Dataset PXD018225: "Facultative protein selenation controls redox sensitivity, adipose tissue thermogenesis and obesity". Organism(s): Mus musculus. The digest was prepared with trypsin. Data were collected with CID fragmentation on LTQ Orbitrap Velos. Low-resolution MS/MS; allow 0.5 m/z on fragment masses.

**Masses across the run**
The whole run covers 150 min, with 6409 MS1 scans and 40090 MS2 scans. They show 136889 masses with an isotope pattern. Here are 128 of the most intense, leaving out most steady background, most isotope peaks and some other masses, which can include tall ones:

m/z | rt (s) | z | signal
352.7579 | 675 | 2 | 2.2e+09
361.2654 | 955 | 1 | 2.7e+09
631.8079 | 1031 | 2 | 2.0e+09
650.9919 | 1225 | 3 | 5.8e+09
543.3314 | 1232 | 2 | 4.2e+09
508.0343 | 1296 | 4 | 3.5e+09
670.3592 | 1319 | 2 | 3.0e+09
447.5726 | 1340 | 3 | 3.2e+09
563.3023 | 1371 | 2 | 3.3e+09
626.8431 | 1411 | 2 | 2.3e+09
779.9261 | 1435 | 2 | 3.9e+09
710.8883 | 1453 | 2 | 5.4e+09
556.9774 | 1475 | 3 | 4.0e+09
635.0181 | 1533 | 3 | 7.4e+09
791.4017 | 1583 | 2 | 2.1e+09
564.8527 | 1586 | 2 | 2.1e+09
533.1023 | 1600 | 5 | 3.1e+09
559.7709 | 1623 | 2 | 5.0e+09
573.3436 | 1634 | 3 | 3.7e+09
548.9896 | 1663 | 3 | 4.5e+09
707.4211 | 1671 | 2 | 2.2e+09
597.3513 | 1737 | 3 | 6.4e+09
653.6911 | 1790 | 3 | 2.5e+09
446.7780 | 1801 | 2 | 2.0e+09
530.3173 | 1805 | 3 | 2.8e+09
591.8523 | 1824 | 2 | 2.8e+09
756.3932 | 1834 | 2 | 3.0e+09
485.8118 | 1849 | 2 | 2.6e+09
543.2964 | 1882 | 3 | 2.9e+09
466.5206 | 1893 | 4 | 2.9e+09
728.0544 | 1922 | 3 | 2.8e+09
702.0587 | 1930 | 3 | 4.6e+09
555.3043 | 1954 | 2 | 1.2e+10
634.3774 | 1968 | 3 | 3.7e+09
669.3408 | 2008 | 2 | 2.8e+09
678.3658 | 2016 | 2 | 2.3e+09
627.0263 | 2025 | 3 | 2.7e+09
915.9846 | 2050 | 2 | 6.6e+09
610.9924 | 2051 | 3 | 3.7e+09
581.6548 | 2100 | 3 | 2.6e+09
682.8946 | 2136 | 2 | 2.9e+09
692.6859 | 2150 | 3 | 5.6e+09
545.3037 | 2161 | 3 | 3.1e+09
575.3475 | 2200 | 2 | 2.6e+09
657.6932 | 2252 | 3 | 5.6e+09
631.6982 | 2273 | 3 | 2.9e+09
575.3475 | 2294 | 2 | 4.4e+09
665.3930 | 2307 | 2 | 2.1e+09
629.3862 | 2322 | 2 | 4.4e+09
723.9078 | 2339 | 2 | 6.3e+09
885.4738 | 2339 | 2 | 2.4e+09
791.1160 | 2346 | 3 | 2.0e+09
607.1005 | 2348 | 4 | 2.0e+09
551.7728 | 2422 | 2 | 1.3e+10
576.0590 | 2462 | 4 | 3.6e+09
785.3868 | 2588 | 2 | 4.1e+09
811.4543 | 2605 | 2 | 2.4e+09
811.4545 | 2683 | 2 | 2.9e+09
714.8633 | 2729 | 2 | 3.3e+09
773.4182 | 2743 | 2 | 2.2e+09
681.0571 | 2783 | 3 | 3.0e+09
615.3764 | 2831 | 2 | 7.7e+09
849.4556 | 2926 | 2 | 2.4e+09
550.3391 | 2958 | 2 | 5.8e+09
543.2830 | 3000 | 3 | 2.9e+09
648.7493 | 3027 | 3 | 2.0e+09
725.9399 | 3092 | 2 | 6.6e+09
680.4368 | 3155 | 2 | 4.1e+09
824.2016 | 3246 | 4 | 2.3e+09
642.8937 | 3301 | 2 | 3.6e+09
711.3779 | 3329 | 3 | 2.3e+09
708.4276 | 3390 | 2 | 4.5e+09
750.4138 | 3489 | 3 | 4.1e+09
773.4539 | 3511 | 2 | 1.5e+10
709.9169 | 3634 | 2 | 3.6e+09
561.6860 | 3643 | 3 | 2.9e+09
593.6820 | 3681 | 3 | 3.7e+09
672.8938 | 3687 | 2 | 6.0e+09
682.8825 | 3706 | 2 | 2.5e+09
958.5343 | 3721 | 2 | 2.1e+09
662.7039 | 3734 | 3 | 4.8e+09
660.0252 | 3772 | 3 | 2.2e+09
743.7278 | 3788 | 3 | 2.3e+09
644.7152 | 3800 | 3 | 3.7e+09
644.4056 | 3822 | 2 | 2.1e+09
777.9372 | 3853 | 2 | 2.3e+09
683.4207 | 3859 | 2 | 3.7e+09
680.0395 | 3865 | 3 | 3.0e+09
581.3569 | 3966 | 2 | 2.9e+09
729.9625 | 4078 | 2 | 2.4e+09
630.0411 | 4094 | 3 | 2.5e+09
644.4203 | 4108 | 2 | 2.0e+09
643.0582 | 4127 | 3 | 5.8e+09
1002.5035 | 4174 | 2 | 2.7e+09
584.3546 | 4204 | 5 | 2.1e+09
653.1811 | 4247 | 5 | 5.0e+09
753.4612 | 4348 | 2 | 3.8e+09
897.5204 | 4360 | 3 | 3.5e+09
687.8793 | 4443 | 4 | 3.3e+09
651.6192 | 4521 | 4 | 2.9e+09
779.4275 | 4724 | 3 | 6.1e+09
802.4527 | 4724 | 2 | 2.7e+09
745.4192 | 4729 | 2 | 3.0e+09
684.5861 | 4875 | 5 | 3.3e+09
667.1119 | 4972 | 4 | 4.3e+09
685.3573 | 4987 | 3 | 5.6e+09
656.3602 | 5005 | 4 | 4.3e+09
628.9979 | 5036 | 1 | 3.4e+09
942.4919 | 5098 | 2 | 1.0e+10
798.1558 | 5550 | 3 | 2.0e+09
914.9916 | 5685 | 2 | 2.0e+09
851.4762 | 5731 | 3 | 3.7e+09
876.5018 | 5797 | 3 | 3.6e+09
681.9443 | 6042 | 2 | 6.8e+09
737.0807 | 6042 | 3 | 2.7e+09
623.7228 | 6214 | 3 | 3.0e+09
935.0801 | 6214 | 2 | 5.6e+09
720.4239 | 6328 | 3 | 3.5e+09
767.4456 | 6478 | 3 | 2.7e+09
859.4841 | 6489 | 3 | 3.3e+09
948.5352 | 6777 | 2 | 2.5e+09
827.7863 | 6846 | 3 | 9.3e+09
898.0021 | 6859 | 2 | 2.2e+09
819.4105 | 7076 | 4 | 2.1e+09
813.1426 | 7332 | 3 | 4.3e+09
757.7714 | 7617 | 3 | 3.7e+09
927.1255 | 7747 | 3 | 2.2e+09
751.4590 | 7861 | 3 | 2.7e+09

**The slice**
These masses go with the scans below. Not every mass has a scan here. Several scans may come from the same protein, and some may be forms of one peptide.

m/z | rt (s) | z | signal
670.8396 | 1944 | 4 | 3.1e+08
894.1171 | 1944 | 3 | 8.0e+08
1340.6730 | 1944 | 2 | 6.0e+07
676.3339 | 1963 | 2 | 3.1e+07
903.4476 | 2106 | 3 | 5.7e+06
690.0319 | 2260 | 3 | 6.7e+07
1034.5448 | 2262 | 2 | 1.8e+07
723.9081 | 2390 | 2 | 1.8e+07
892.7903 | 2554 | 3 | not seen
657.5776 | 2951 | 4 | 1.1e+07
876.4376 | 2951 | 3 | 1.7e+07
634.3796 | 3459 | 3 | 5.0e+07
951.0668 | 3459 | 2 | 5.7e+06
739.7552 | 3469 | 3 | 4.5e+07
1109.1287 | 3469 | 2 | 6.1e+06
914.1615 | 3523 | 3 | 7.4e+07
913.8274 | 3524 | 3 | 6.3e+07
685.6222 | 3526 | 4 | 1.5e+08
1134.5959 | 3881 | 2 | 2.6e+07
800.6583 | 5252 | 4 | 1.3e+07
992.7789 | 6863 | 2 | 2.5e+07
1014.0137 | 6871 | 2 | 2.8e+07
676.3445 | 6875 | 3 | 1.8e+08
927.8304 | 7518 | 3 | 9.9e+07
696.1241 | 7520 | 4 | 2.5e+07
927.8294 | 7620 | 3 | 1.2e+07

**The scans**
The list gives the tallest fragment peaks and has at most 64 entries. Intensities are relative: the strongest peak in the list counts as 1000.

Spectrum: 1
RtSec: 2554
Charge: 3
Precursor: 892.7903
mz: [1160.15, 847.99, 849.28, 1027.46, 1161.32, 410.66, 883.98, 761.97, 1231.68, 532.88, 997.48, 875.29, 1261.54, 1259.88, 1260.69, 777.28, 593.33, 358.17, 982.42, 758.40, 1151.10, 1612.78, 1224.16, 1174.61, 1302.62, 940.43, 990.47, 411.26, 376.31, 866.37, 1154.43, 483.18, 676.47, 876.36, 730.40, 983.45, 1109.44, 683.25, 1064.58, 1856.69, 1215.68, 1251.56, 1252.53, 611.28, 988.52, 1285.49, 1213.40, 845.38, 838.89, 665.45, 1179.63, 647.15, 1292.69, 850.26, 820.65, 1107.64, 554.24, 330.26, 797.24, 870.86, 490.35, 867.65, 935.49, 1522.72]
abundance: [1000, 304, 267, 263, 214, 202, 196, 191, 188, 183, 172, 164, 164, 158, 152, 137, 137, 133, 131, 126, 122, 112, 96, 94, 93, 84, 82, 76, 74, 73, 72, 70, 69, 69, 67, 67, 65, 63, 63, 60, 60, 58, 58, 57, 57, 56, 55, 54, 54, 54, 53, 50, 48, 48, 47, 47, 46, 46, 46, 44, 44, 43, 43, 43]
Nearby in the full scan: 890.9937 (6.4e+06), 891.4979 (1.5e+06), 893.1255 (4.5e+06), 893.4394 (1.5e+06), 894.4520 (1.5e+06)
Fragment assignments: 376.31 [y1] | 820.65 [y3] | 410.66 [y3++] | 935.49 [y4] | 1064.58 [y5] | 532.88 [y5++] | 1179.63 [y6] | 1292.69 [y7] | 647.15 [y7++] | 1522.72 [y9] | 761.97 [y9++] | 847.99 [y11++] | 997.48 [y14++] | 1160.15 [y16++] | 358.17 [b1] | 683.25 [b3] | 982.42 [b6] | 1154.43 [b8] | 1285.49 [b9] | 1612.78 [b12] | 1856.69 [b14] | 1107.64 [b15++] | 838.89 [y11-H2O++] | 988.52 [y14-H2O++] | 849.28 [b5-H2O] | 330.26 [a1] | 940.43 [y13-NH3++ or y13-H2O++] | 1151.10 [b16++ or y16-H2O++] | 850.26 [b5-H2O 13C] | 983.45 [b6 13C]
Call: (tmt)-QPC(nem)PSDGDMVIDEDK(tmt)SK(tmt) (very strong, 99%)
Protein: PC4 and SFRS1-interacting protein (Psip1, Q99JF8)

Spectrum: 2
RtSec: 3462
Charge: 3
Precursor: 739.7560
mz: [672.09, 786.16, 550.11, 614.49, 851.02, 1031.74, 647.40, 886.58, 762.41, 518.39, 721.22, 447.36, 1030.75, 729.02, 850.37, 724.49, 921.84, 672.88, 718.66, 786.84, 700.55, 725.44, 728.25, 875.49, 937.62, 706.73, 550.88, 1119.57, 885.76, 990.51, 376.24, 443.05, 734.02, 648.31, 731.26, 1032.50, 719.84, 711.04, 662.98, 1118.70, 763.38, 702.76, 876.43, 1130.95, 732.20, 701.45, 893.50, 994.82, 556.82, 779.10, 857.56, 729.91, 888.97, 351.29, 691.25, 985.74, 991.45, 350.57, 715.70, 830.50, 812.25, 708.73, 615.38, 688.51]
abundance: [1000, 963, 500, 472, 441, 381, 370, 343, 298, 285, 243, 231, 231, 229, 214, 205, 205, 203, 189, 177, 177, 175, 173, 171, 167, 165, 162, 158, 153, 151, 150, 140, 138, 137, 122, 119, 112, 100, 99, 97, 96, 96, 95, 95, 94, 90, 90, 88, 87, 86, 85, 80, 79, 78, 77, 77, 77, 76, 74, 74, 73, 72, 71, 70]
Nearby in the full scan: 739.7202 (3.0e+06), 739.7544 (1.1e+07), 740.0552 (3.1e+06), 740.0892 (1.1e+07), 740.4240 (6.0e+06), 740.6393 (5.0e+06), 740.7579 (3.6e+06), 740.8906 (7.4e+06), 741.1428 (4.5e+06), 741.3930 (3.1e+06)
Fragment assignments: 376.24 [y1] | 447.36 [y2] | 518.39 [y3] | 647.40 [y4] | 762.41 [y5] | 875.49 [y6] | 990.51 [y7] | 702.76 [y10++] | 700.55 [b2] | 443.05 [b4++] | 614.49 [b6++] | 672.09 [b7++] | 786.16 [b9++] | 921.84 [b12++] | 857.56 [y6-H2O] | 662.98 [b7-H2O++] | 734.02 [p-H2O+++] | 648.31 [y4 13C] | 701.45 [b2 13C] | 763.38 [y5 13C] | 876.43 [y6 13C] | 991.45 [y7 13C]
Call: (tmt)-K(tmt)ILAC(nem)DDLDEAAK(tmt) (very strong, 99%)
Protein: Succinate--CoA ligase [ADP-forming] subunit beta, mitochondrial (Sucla2, Q9Z2I9)

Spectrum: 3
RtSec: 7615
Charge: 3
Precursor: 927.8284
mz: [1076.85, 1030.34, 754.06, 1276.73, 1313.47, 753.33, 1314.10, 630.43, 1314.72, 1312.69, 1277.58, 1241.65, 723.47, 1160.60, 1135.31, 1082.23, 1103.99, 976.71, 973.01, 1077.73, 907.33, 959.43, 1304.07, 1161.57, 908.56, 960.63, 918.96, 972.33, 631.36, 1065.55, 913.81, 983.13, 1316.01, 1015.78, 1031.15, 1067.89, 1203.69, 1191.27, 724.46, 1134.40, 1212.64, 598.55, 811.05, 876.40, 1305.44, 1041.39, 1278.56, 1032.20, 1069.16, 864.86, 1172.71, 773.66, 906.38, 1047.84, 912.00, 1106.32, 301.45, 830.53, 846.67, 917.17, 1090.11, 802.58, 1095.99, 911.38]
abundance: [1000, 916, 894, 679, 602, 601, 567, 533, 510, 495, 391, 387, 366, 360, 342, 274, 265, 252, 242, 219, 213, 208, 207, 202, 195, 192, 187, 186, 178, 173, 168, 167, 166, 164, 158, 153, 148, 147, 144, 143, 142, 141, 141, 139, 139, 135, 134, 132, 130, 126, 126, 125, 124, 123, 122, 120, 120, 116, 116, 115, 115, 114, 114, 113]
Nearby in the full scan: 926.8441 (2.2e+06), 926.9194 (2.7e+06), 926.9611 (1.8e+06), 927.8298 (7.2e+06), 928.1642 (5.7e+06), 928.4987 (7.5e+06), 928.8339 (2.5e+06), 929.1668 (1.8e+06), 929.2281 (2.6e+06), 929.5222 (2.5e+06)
Fragment assignments: 723.47 [y4] | 598.55 [y6++] | 811.05 [y9++] | 846.67 [y10++] | 912.00 [y11++] | 976.71 [y12++] | 1041.39 [y13++] | 1076.85 [y14++] | 1134.40 [y15++] | 630.43 [b4] | 830.53 [b6] | 959.43 [b7] | 1276.73 [b10] | 1030.34 [b14++] | 1103.99 [b15++] | 1203.69 [b17++] | 631.36 [b4 13C] | 724.46 [y4 13C] | 1277.58 [b10 13C]
Call: (tmt)-ATLDAEEMADFYK(tmt)DFLSK(tmt) (very strong, 99%)
Protein: Cytochrome c oxidase assembly factor 8 (Coa8, Q9CQW7)

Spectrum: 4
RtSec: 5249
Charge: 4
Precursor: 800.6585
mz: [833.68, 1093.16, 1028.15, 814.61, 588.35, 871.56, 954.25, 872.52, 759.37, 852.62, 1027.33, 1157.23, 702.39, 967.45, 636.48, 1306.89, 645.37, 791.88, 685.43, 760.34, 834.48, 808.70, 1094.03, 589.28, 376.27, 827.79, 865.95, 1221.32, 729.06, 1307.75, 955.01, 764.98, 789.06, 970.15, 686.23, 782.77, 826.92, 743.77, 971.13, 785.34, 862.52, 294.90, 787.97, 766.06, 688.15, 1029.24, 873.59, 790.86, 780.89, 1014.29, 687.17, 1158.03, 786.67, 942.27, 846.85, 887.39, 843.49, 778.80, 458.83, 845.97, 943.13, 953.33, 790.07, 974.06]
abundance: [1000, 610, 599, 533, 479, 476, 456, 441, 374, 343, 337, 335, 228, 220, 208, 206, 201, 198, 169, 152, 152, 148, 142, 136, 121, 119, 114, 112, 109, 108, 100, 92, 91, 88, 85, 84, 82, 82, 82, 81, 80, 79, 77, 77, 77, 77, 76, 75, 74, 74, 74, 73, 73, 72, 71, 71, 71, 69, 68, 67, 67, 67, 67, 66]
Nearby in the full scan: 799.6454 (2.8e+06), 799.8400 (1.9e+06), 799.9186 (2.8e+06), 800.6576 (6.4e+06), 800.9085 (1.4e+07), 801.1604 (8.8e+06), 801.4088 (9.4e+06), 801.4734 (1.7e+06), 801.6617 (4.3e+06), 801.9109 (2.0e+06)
Fragment assignments: 376.27 [y1] | 588.35 [y3] | 294.90 [y3++] | 645.37 [y4] | 702.39 [y5] | 759.37 [y6] | 887.39 [y7] | 729.06 [y11++] | 458.83 [b4++] | 743.77 [b8++] | 808.70 [b9++] | 954.25 [b11++] | 1027.33 [b12++] | 1093.16 [b13++] | 1157.23 [b14++] | 1221.32 [b15++] | 1306.89 [b18++] | 685.43 [y5-NH3] | 589.28 [y3 13C] | 760.34 [y6 13C]
Call: (tmt)-TK(tmt)IDC(nem)DNLEQYFMQQGGGPDK(tmt) (very strong, 99%)
Protein: ATP-dependent RNA helicase DDX1 (Ddx1, Q91VR5)

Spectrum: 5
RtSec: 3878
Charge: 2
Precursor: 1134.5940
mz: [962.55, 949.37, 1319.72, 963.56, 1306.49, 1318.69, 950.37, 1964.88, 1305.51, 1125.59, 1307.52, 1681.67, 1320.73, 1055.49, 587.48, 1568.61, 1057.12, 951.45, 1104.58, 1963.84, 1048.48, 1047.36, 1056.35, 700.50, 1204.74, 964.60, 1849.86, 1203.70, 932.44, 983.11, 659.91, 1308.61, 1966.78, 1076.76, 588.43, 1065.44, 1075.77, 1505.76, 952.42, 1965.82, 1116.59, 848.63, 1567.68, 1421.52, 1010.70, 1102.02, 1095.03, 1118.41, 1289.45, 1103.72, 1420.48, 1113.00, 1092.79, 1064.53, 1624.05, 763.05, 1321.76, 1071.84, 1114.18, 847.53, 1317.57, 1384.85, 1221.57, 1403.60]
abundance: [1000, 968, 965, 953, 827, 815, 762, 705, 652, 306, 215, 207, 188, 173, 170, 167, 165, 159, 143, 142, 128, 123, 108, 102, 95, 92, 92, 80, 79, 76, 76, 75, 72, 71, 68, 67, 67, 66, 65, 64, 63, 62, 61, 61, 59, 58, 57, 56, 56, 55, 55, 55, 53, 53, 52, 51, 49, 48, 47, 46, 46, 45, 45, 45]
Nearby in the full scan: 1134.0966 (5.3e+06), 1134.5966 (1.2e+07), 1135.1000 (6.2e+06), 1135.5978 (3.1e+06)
Fragment assignments: 949.37 [y7] | 1064.53 [y8] | 1306.49 [y10] | 1421.52 [y11] | 1568.61 [y12] | 1681.67 [y13] | 587.48 [b1] | 700.50 [b2] | 847.53 [b3] | 962.55 [b4] | 1075.77 [b5] | 1204.74 [b6] | 1319.72 [b7] | 1505.76 [b8] | 1849.86 [b11] | 1964.88 [b12] | 932.44 [y7-NH3] | 1047.36 [y8-NH3] | 1289.45 [y10-NH3] | 1403.60 [y11-H2O] | 1125.59 [p-H2O++] | 588.43 [b1 13C] | 1307.52 [y10 13C] | 1320.73 [b7 13C] | 1965.82 [b12 13C]
Call: (tmt)-K(tmt)IFDLQ(deam)DWSQEDER (weak, 55%); (tmt)-K(tmt)IFDLQDWSQ(deam)EDER (very weak, 35%)
Protein: Succinate--CoA ligase [ADP-forming] subunit beta, mitochondrial (Sucla2, Q9Z2I9)

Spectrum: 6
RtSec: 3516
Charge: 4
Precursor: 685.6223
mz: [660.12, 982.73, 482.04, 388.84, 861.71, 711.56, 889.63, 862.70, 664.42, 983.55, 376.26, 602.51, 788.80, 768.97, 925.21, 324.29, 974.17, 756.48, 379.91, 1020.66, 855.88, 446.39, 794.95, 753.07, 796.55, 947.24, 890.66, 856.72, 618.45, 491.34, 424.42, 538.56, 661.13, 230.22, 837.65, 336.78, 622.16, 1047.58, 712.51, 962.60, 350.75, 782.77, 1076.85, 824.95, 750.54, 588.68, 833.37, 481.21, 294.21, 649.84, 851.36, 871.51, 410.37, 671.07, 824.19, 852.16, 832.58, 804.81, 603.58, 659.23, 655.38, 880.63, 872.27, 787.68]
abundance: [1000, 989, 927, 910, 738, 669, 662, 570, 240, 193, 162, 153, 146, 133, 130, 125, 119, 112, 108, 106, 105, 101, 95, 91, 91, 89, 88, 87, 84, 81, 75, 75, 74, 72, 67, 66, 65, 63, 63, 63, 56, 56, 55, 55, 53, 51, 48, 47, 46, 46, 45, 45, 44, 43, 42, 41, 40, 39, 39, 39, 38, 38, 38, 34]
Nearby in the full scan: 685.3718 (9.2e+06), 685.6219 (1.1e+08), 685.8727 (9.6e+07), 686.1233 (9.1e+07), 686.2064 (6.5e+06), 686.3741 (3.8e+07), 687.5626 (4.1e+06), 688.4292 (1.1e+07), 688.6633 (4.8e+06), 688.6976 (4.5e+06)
Fragment assignments: 376.26 [y1] | 491.34 [y2] | 324.29 [y3++] | 388.84 [y4++] | 446.39 [y5++] | 618.45 [y8++] | 711.56 [y9++] | 768.97 [y10++] | 889.63 [y12++] | 947.24 [y13++] | 294.21 [b1++] | 350.75 [b2++] | 424.42 [b3++] | 962.60 [b4] | 482.04 [b4++] | 602.51 [b6++] | 660.12 [b7++] | 753.07 [b8++] | 796.55 [b9++] | 925.21 [b11++] | 982.73 [b12++] | 788.80 [b15+++] | 1020.66 [y6 or y14++]
Call: (tmt)-K(tmt)IFDLQDWSQEDERDK(tmt) (very strong, 99%)
Protein: Succinate--CoA ligase [ADP-forming] subunit beta, mitochondrial (Sucla2, Q9Z2I9)

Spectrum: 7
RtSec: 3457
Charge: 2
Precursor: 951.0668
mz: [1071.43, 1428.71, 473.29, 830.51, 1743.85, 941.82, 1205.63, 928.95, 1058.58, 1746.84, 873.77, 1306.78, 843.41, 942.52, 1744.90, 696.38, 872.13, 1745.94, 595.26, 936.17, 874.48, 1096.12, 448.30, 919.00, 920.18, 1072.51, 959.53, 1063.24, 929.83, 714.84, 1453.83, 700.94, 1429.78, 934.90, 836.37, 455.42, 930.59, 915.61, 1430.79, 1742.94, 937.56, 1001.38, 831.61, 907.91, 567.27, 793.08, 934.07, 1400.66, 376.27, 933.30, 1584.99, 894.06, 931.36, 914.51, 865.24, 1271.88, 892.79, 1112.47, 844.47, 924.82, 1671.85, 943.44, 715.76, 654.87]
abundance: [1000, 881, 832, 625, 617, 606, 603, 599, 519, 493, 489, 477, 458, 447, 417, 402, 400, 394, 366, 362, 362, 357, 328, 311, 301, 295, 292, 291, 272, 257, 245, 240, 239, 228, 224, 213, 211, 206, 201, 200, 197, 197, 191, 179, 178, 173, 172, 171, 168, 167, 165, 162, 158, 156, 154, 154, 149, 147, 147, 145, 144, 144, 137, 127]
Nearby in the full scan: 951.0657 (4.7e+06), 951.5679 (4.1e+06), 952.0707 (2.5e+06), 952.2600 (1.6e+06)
Fragment assignments: 376.27 [y1] | 473.29 [y2] | 830.51 [y3] | 959.53 [y4] | 1058.58 [y5] | 1205.63 [y6] | 1306.78 [y7] | 1453.83 [y8] | 1584.99 [y9] | 793.08 [y9++] | 448.30 [b2] | 595.26 [b3] | 696.38 [b4] | 843.41 [b5] | 1071.43 [b7] | 1428.71 [b8] | 714.84 [b8++] | 455.42 [y2-H2O] | 567.27 [a3] | 941.82 [p-H2O++] | 831.61 [y3 13C] | 844.47 [b5 13C] | 1072.51 [b7 13C] | 1429.78 [b8 13C]
Call: (tmt)-SMFTFVEK(tmt)PK(tmt) (very strong, 99%)
Protein: Synaptopodin (Synpo, Q8CC35)

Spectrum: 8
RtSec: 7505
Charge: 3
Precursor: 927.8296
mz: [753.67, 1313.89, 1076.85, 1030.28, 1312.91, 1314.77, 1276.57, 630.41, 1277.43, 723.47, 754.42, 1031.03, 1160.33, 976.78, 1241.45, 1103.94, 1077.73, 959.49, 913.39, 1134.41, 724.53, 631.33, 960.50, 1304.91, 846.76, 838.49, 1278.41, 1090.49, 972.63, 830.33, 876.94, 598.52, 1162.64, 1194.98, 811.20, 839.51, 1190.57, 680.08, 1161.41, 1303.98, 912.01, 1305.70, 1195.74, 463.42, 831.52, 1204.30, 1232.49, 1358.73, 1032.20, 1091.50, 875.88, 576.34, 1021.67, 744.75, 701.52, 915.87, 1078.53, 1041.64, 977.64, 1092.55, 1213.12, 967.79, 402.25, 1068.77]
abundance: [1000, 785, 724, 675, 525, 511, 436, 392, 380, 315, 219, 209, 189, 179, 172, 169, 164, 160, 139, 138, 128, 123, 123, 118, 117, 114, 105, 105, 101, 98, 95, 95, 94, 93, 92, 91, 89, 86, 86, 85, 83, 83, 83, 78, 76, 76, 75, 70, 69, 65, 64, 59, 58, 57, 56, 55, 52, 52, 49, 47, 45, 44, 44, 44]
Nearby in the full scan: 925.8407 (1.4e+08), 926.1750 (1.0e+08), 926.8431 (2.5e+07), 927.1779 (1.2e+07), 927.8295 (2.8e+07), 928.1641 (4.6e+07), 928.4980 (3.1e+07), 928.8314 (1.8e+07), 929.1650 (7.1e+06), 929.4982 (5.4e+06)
Same precursor as scan 3, but 2 min earlier. Shared peaks include that scan's y4, y6++, y9++, y10++, y11++, y12++, y14++ and y15++.
Fragment assignments: 463.42 [y2] | 576.34 [y3] | 723.47 [y4] | 838.49 [y5] | 598.52 [y6++] | 1358.73 [y7] | 680.08 [y7++] | 753.67 [y8++] | 811.20 [y9++] | 846.76 [y10++] | 912.01 [y11++] | 976.78 [y12++] | 1076.85 [y14++] | 1134.41 [y15++] | 1190.57 [y16++] | 1241.45 [y17++] | 402.25 [b2] | 630.41 [b4] | 701.52 [b5] | 830.33 [b6] | 959.49 [b7] | 1090.49 [b8] | 1276.57 [b10] | 972.63 [b13++] | 1030.28 [b14++] | 1103.94 [b15++] | 1160.33 [b16++] | 631.33 [b4 13C] | 724.53 [y4 13C] | 960.50 [b7 13C] | 1091.50 [b8 13C] | 1277.43 [b10 13C]
Call: (tmt)-ATLDAEEMADFYK(tmt)DFLSK(tmt) (very strong, 99%)
Protein: Cytochrome c oxidase assembly factor 8 (Coa8, Q9CQW7)

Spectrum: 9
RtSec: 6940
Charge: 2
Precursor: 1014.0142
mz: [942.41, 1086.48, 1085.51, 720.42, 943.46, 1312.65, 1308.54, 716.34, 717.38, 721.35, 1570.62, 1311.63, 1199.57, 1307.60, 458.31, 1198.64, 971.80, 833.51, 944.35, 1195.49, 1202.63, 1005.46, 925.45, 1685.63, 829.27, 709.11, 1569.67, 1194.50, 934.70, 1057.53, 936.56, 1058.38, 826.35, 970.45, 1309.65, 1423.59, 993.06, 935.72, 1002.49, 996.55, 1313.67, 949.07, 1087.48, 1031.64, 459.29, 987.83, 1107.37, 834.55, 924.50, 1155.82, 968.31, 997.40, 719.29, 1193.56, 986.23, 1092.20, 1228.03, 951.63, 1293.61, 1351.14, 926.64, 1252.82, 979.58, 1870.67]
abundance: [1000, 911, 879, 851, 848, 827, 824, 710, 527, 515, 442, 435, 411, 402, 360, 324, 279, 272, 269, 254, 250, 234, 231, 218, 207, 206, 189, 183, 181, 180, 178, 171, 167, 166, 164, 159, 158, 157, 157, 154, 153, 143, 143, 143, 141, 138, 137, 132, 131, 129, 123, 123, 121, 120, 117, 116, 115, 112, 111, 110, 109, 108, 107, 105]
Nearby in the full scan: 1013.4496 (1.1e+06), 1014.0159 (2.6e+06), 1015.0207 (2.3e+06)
Fragment assignments: 716.34 [y5] | 829.27 [y6] | 942.41 [y7] | 1057.53 [y8] | 1194.50 [y9] | 1307.60 [y10] | 1569.67 [y12] | 458.31 [b2] | 720.42 [b4] | 833.51 [b5] | 970.45 [b6] | 1085.51 [b7] | 1198.64 [b8] | 1311.63 [b9] | 924.50 [y7-H2O] | 925.45 [y7-NH3] | 1293.61 [b9-H2O] | 459.29 [b2 13C] | 721.35 [b4 13C] | 834.55 [b5 13C] | 926.64 [y7-NH3 13C]
Call: (tmt)-IDFDLHDLIPSC(nem)ER (very strong, 99%)
Protein: Peroxisomal coenzyme A diphosphatase NUDT7 (Nudt7, Q99P30)

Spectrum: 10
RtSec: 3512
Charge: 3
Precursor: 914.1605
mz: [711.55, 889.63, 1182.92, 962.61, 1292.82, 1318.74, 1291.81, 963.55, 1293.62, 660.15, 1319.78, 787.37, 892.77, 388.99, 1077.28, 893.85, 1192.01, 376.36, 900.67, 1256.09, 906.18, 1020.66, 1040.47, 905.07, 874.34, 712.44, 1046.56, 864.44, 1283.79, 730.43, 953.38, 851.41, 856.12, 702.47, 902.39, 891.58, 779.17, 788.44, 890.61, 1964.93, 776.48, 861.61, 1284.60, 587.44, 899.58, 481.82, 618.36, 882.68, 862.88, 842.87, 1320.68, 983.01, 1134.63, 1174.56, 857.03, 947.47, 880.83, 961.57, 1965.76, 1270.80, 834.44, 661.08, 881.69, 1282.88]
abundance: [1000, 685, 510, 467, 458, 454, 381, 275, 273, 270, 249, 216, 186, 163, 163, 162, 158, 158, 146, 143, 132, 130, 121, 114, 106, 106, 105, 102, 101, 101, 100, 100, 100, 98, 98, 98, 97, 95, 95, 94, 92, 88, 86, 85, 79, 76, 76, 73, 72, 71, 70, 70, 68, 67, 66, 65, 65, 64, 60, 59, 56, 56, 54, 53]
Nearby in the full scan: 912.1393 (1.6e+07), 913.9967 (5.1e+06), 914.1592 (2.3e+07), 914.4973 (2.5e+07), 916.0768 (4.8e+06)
Fragment assignments: 376.36 [y1] | 776.48 [y4] | 388.99 [y4++] | 891.58 [y5] | 618.36 [y8++] | 711.55 [y9++] | 889.63 [y12++] | 1077.28 [y15++] | 587.44 [b1] | 962.61 [b4] | 481.82 [b4++] | 1318.74 [b7] | 660.15 [b7++] | 983.01 [b12++] | 1182.92 [b15++] | 874.34 [y5-NH3] | 702.47 [y9-H2O++] | 851.41 [b10-H2O++] | 1020.66 [y6 or y14++] | 963.55 [b4 13C] | 1319.78 [b7 13C]
Call: (tmt)-K(tmt)IFDLQDWSQEDERDK(tmt) with an M+1 precursor (moderate, 75%); (tmt)-K(tmt)IFDLQ(deam)DWSQEDERDK(tmt) (very weak, 20%)
Protein: Succinate--CoA ligase [ADP-forming] subunit beta, mitochondrial (Sucla2, Q9Z2I9)

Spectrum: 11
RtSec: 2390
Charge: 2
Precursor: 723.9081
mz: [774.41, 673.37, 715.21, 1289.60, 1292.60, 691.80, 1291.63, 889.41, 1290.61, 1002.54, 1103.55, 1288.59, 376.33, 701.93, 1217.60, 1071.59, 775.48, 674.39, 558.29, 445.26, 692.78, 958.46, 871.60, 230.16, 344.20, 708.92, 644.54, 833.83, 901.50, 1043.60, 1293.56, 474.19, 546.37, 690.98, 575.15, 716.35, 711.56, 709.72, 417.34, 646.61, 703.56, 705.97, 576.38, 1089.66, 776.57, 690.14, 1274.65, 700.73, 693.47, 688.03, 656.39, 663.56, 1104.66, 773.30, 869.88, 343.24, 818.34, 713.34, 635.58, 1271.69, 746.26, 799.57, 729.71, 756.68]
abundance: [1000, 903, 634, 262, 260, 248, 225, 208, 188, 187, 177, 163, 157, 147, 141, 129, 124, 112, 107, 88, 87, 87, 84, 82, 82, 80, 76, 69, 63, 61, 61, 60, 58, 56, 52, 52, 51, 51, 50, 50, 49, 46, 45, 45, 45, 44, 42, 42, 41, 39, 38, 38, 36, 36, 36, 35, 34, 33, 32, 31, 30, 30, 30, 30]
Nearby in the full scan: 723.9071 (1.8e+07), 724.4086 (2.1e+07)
Fragment assignments: 376.33 [y1] | 546.37 [y3] | 774.41 [y4] | 889.41 [y5] | 1002.54 [y6] | 1103.55 [y7] | 344.20 [b1] | 445.26 [b2] | 558.29 [b3] | 673.37 [b4] | 901.50 [b5] | 958.46 [b6] | 1071.59 [b7] | 656.39 [b4-NH3] | 417.34 [a2] | 1043.60 [a7] | 715.21 [p-H2O++] | 674.39 [b4 13C] | 775.48 [y4 13C] | 1104.66 [y7 13C]
Call: (tmt)-NTLDC(nem)GLK(tmt) (very strong, 99%)
Protein: Tricarboxylate transport protein, mitochondrial (Slc25a1, Q8JZU2)

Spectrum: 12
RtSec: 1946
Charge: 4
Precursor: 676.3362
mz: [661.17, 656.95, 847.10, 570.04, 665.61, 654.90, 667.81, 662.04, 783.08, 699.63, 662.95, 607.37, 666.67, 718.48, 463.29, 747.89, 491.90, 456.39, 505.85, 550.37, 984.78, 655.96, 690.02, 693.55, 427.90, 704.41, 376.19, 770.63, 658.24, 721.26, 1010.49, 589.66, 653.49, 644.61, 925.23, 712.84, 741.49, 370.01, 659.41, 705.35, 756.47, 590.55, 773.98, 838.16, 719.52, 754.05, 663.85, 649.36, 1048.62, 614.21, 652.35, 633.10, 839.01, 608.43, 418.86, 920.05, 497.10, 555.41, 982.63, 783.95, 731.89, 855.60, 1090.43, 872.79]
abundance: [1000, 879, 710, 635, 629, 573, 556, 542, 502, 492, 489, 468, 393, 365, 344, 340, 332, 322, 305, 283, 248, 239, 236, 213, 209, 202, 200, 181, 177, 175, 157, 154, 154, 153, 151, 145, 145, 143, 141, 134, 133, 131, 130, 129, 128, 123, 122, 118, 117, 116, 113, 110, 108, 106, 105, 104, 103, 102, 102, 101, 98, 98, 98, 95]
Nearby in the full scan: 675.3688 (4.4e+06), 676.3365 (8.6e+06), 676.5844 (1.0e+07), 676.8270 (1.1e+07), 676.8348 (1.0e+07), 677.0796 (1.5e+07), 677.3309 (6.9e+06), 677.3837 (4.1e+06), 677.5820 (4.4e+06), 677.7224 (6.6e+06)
Fragment assignments: 376.19 [y1] | 463.29 [y2] | 550.37 [y3] | 607.37 [y4] | 690.02 [y10++] | 783.08 [y11++] | 847.10 [y12++] | 925.23 [y14++] | 982.63 [y15++] | 427.90 [b6++] | 456.39 [b7++] | 1010.49 [b8] | 505.85 [b8++] | 570.04 [b9++] | 920.05 [b14++] | 984.78 [b15++] | 1048.62 [b16++] | 754.05 [b12-H2O++] | 608.43 [y4 13C]
Call: (tmt)-VAHSDDGVQWTVYEEQGSSK(tmt) with a sodium ion in place of a proton (+21.982 Da) (unlocalised) (strong, 90%)
Protein: Lactadherin (Mfge8, P21956)

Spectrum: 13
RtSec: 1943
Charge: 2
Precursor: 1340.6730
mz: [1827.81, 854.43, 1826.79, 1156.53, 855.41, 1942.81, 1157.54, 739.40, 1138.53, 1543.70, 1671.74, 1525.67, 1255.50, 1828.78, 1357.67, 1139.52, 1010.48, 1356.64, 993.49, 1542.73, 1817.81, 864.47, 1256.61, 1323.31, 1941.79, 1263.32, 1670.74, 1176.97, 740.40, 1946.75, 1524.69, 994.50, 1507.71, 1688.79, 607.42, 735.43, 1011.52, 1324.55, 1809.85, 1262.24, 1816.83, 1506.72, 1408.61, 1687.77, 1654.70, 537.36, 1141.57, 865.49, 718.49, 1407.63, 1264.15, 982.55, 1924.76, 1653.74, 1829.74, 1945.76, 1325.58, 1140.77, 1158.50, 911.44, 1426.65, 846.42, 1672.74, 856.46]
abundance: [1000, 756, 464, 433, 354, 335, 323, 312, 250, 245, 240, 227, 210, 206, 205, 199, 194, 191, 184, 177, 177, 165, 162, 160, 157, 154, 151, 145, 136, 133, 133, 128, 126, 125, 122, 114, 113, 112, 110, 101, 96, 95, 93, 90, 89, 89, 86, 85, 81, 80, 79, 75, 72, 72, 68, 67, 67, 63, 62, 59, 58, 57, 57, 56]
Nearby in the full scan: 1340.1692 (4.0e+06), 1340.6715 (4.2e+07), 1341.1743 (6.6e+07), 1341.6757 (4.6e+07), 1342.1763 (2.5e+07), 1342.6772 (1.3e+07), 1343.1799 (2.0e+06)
Fragment assignments: 607.42 [y4] | 735.43 [y5] | 864.47 [y6] | 993.49 [y7] | 1156.53 [y8] | 1255.50 [y9] | 1356.64 [y10] | 1542.73 [y11] | 1670.74 [y12] | 1826.79 [y14] | 1941.79 [y15] | 1176.97 [y19++] | 537.36 [b3] | 739.40 [b5] | 854.43 [b6] | 911.44 [b7] | 1010.48 [b8] | 1138.53 [b9] | 1524.69 [b12] | 1687.77 [b13] | 1816.83 [b14] | 1945.76 [b15] | 846.42 [y6-H2O] | 1525.67 [y11-NH3] | 1653.74 [y12-NH3] | 1809.85 [y14-NH3] | 1924.76 [y15-NH3] | 1407.63 [b11-H2O] | 1408.61 [b11-NH3] | 1506.72 [b12-H2O] | 1507.71 [b12-NH3] | 982.55 [a8] | 740.40 [b5 13C] | 855.41 [b6 13C] | 865.49 [y6 13C] | 994.50 [y7 13C] | 1011.52 [b8 13C] | 1157.54 [y8 13C] | 1256.61 [y9 13C] | 1654.70 [y12-NH3 13C]
Call: (tmt)-VAHSDDGVQWTVYEEQGSSK(tmt) (very strong, 99%)
Protein: Lactadherin (Mfge8, P21956)

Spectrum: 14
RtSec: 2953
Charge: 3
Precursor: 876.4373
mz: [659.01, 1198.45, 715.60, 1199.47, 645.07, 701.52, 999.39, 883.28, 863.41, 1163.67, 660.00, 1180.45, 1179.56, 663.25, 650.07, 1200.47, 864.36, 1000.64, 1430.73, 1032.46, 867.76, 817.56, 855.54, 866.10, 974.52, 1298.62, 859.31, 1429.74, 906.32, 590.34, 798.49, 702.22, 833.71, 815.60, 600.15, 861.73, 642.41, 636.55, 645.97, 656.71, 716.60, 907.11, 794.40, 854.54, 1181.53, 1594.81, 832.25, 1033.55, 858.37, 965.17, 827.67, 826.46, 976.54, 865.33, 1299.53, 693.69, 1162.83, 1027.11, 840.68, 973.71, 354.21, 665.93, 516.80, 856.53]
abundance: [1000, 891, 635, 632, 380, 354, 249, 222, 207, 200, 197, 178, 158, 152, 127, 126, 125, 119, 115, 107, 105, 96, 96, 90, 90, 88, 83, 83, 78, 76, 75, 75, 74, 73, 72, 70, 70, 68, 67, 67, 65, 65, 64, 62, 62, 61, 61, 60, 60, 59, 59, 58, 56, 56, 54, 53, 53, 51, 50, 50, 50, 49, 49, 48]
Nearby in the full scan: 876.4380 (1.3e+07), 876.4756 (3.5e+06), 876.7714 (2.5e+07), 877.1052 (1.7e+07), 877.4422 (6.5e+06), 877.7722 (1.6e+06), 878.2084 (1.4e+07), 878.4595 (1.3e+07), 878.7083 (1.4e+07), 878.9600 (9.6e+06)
Fragment assignments: 642.41 [y5] | 858.37 [y7] | 1198.45 [y10] | 798.49 [y13++] | 965.17 [y16++] | 1032.46 [b8] | 516.80 [b8++] | 1179.56 [b9] | 590.34 [b9++] | 659.01 [b10++] | 1429.74 [b11] | 715.60 [b11++] | 1180.45 [y10-H2O] | 1430.73 [y12-H2O] | 1298.62 [b10-H2O] | 650.07 [b10-H2O++] | 1033.55 [b8 13C] | 1199.47 [y10 13C]
Call: C(nem)SNLRPVHFHIPENESPLEQR (strong, 90%)
Protein: Cytochrome c oxidase assembly factor 8 (Coa8, Q9CQW7)

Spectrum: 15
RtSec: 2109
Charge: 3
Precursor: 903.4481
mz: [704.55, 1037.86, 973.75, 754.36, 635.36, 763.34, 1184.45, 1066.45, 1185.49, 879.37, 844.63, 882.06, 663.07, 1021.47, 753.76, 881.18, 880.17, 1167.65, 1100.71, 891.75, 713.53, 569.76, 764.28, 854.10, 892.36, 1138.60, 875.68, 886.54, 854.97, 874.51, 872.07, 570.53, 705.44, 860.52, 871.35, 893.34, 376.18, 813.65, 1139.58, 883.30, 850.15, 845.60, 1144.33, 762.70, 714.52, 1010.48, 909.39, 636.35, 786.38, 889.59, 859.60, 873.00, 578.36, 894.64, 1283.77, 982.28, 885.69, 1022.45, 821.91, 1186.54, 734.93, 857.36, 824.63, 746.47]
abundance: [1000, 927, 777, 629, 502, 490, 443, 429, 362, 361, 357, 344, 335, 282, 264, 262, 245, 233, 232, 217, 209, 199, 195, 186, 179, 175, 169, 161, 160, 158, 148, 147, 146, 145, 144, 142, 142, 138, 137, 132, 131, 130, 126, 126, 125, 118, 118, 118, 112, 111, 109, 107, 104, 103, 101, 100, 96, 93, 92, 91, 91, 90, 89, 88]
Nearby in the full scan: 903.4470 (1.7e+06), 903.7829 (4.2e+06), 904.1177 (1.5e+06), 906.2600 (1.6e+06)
Fragment assignments: 376.18 [y1] | 578.36 [y3] | 635.36 [y4] | 763.34 [y5] | 892.36 [y6] | 1021.47 [y7] | 1184.45 [y8] | 850.15 [y12++] | 1010.48 [b8] | 1138.60 [b9] | 569.76 [b9++] | 663.07 [b10++] | 713.53 [b11++] | 844.63 [b13++] | 909.39 [b14++] | 973.75 [b15++] | 1037.86 [b16++] | 1066.45 [b17++] | 753.76 [b12-H2O++] | 636.35 [y4 13C] | 764.28 [y5 13C] | 1022.45 [y7 13C] | 1139.58 [b9 13C] | 1185.49 [y8 13C]
Call: (tmt)-VAHSDDGVQWTVYEEQGS(fo)SK(tmt) (weak, 50%); (tmt)-VAHSDDGVQWTVYEEQGSS(fo)K(tmt) (weak, 40%)
Protein: Lactadherin (Mfge8, P21956)

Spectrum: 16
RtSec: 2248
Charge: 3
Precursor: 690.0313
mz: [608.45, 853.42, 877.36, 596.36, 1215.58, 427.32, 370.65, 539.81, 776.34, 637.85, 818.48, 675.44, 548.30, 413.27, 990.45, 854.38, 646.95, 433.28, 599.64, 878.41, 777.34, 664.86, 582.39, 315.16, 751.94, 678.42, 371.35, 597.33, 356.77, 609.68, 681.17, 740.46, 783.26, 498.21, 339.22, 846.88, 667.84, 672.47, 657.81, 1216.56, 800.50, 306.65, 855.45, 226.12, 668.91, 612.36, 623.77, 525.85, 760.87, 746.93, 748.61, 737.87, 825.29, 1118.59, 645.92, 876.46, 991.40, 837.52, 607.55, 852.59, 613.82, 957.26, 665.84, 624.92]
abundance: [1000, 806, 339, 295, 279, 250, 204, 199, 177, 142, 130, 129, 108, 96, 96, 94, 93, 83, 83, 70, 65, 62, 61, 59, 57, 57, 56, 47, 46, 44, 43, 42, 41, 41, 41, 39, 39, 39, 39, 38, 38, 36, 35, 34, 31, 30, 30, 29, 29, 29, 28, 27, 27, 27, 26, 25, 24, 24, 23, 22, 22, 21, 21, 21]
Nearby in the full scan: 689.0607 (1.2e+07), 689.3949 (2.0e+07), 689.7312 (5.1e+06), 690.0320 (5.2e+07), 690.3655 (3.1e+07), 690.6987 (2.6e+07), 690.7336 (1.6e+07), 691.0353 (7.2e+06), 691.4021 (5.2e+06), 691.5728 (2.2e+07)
Fragment assignments: 433.28 [y2] | 548.30 [y3] | 776.34 [y4] | 877.36 [y5] | 990.45 [y6] | 1118.59 [y7] | 1215.58 [y8] | 608.45 [y8++] | 664.86 [y9++] | 498.21 [b2] | 612.36 [b3] | 306.65 [b3++] | 740.46 [b4] | 370.65 [b4++] | 853.42 [b5] | 427.32 [b5++] | 539.81 [b7++] | 596.36 [b8++] | 646.95 [b9++] | 760.87 [b10++] | 818.48 [b11++] | 846.88 [b12++] | 637.85 [b9-H2O++] | 777.34 [y4 13C] | 878.41 [y5 13C] | 991.40 [y6 13C] | 1216.56 [y8 13C]
Call: (tmt)-MHNQIPQITC(nem)DGK(tmt) (very strong, 99%)
Protein: ATP-dependent RNA helicase DDX1 (Ddx1, Q91VR5)

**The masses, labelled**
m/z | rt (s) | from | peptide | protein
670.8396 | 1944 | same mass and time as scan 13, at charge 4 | (tmt)-VAHSDDGVQWTVYEEQGSSK(tmt) | Mfge8
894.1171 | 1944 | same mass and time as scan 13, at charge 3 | (tmt)-VAHSDDGVQWTVYEEQGSSK(tmt) | Mfge8
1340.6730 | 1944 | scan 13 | (tmt)-VAHSDDGVQWTVYEEQGSSK(tmt) | Mfge8
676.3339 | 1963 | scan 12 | (tmt)-VAHSDDGVQWTVYEEQGSSK(tmt) and a sodium ion in place of a proton (+21.982 Da), position not fixed by the fragments | Mfge8
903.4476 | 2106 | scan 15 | (tmt)-VAHSDDGVQWTVYEEQGS(fo)SK(tmt) (site uncertain) | Mfge8
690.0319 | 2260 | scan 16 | (tmt)-MHNQIPQITC(nem)DGK(tmt) | Ddx1
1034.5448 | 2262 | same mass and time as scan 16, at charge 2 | (tmt)-MHNQIPQITC(nem)DGK(tmt) | Ddx1
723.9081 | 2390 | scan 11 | (tmt)-NTLDC(nem)GLK(tmt) | Slc25a1
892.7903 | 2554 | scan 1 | (tmt)-QPC(nem)PSDGDMVIDEDK(tmt)SK(tmt) | Psip1
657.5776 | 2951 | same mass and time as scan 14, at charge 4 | C(nem)SNLRPVHFHIPENESPLEQR | Coa8
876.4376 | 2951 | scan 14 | C(nem)SNLRPVHFHIPENESPLEQR | Coa8
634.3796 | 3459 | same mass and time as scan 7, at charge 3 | (tmt)-SMFTFVEK(tmt)PK(tmt) | Synpo
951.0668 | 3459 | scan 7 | (tmt)-SMFTFVEK(tmt)PK(tmt) | Synpo
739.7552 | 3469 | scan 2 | (tmt)-K(tmt)ILAC(nem)DDLDEAAK(tmt) | Sucla2
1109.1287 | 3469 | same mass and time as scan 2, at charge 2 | (tmt)-K(tmt)ILAC(nem)DDLDEAAK(tmt) | Sucla2
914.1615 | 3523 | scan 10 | (tmt)-K(tmt)IFDLQDWSQEDERDK(tmt) with an M+1 precursor (uncertain) | Sucla2
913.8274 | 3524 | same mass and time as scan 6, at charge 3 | (tmt)-K(tmt)IFDLQDWSQEDERDK(tmt) | Sucla2
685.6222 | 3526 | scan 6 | (tmt)-K(tmt)IFDLQDWSQEDERDK(tmt) | Sucla2
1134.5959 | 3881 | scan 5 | (tmt)-K(tmt)IFDLQ(deam)DWSQEDER (uncertain) | Sucla2
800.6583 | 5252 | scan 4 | (tmt)-TK(tmt)IDC(nem)DNLEQYFMQQGGGPDK(tmt) | Ddx1
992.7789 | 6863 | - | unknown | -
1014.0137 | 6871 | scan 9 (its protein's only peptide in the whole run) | (tmt)-IDFDLHDLIPSC(nem)ER | Nudt7 (rests on one peptide)
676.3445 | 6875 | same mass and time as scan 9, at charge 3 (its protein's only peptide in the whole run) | (tmt)-IDFDLHDLIPSC(nem)ER | Nudt7 (rests on one peptide)
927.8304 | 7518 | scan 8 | (tmt)-ATLDAEEMADFYK(tmt)DFLSK(tmt) | Coa8
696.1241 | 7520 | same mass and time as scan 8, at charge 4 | (tmt)-ATLDAEEMADFYK(tmt)DFLSK(tmt) | Coa8
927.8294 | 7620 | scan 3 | (tmt)-ATLDAEEMADFYK(tmt)DFLSK(tmt) | Coa8

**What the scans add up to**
- Scans 2, 5, 6 and 10: 3 peptides of Succinate--CoA ligase [ADP-forming] subunit beta, mitochondrial (Sucla2, Q9Z2I9). These scans cover residues 287-302 and 426-438 of its 463 residues.
- Scans 3, 8 and 14: 2 peptides of Cytochrome c oxidase assembly factor 8 (Coa8, Q9CQW7). These scans cover residues 63-83 and 133-150 of its 192 residues.
- Scans 4 and 16: 2 peptides of ATP-dependent RNA helicase DDX1 (Ddx1, Q91VR5). These scans cover residues 387-399 and 515-535 of its 740 residues.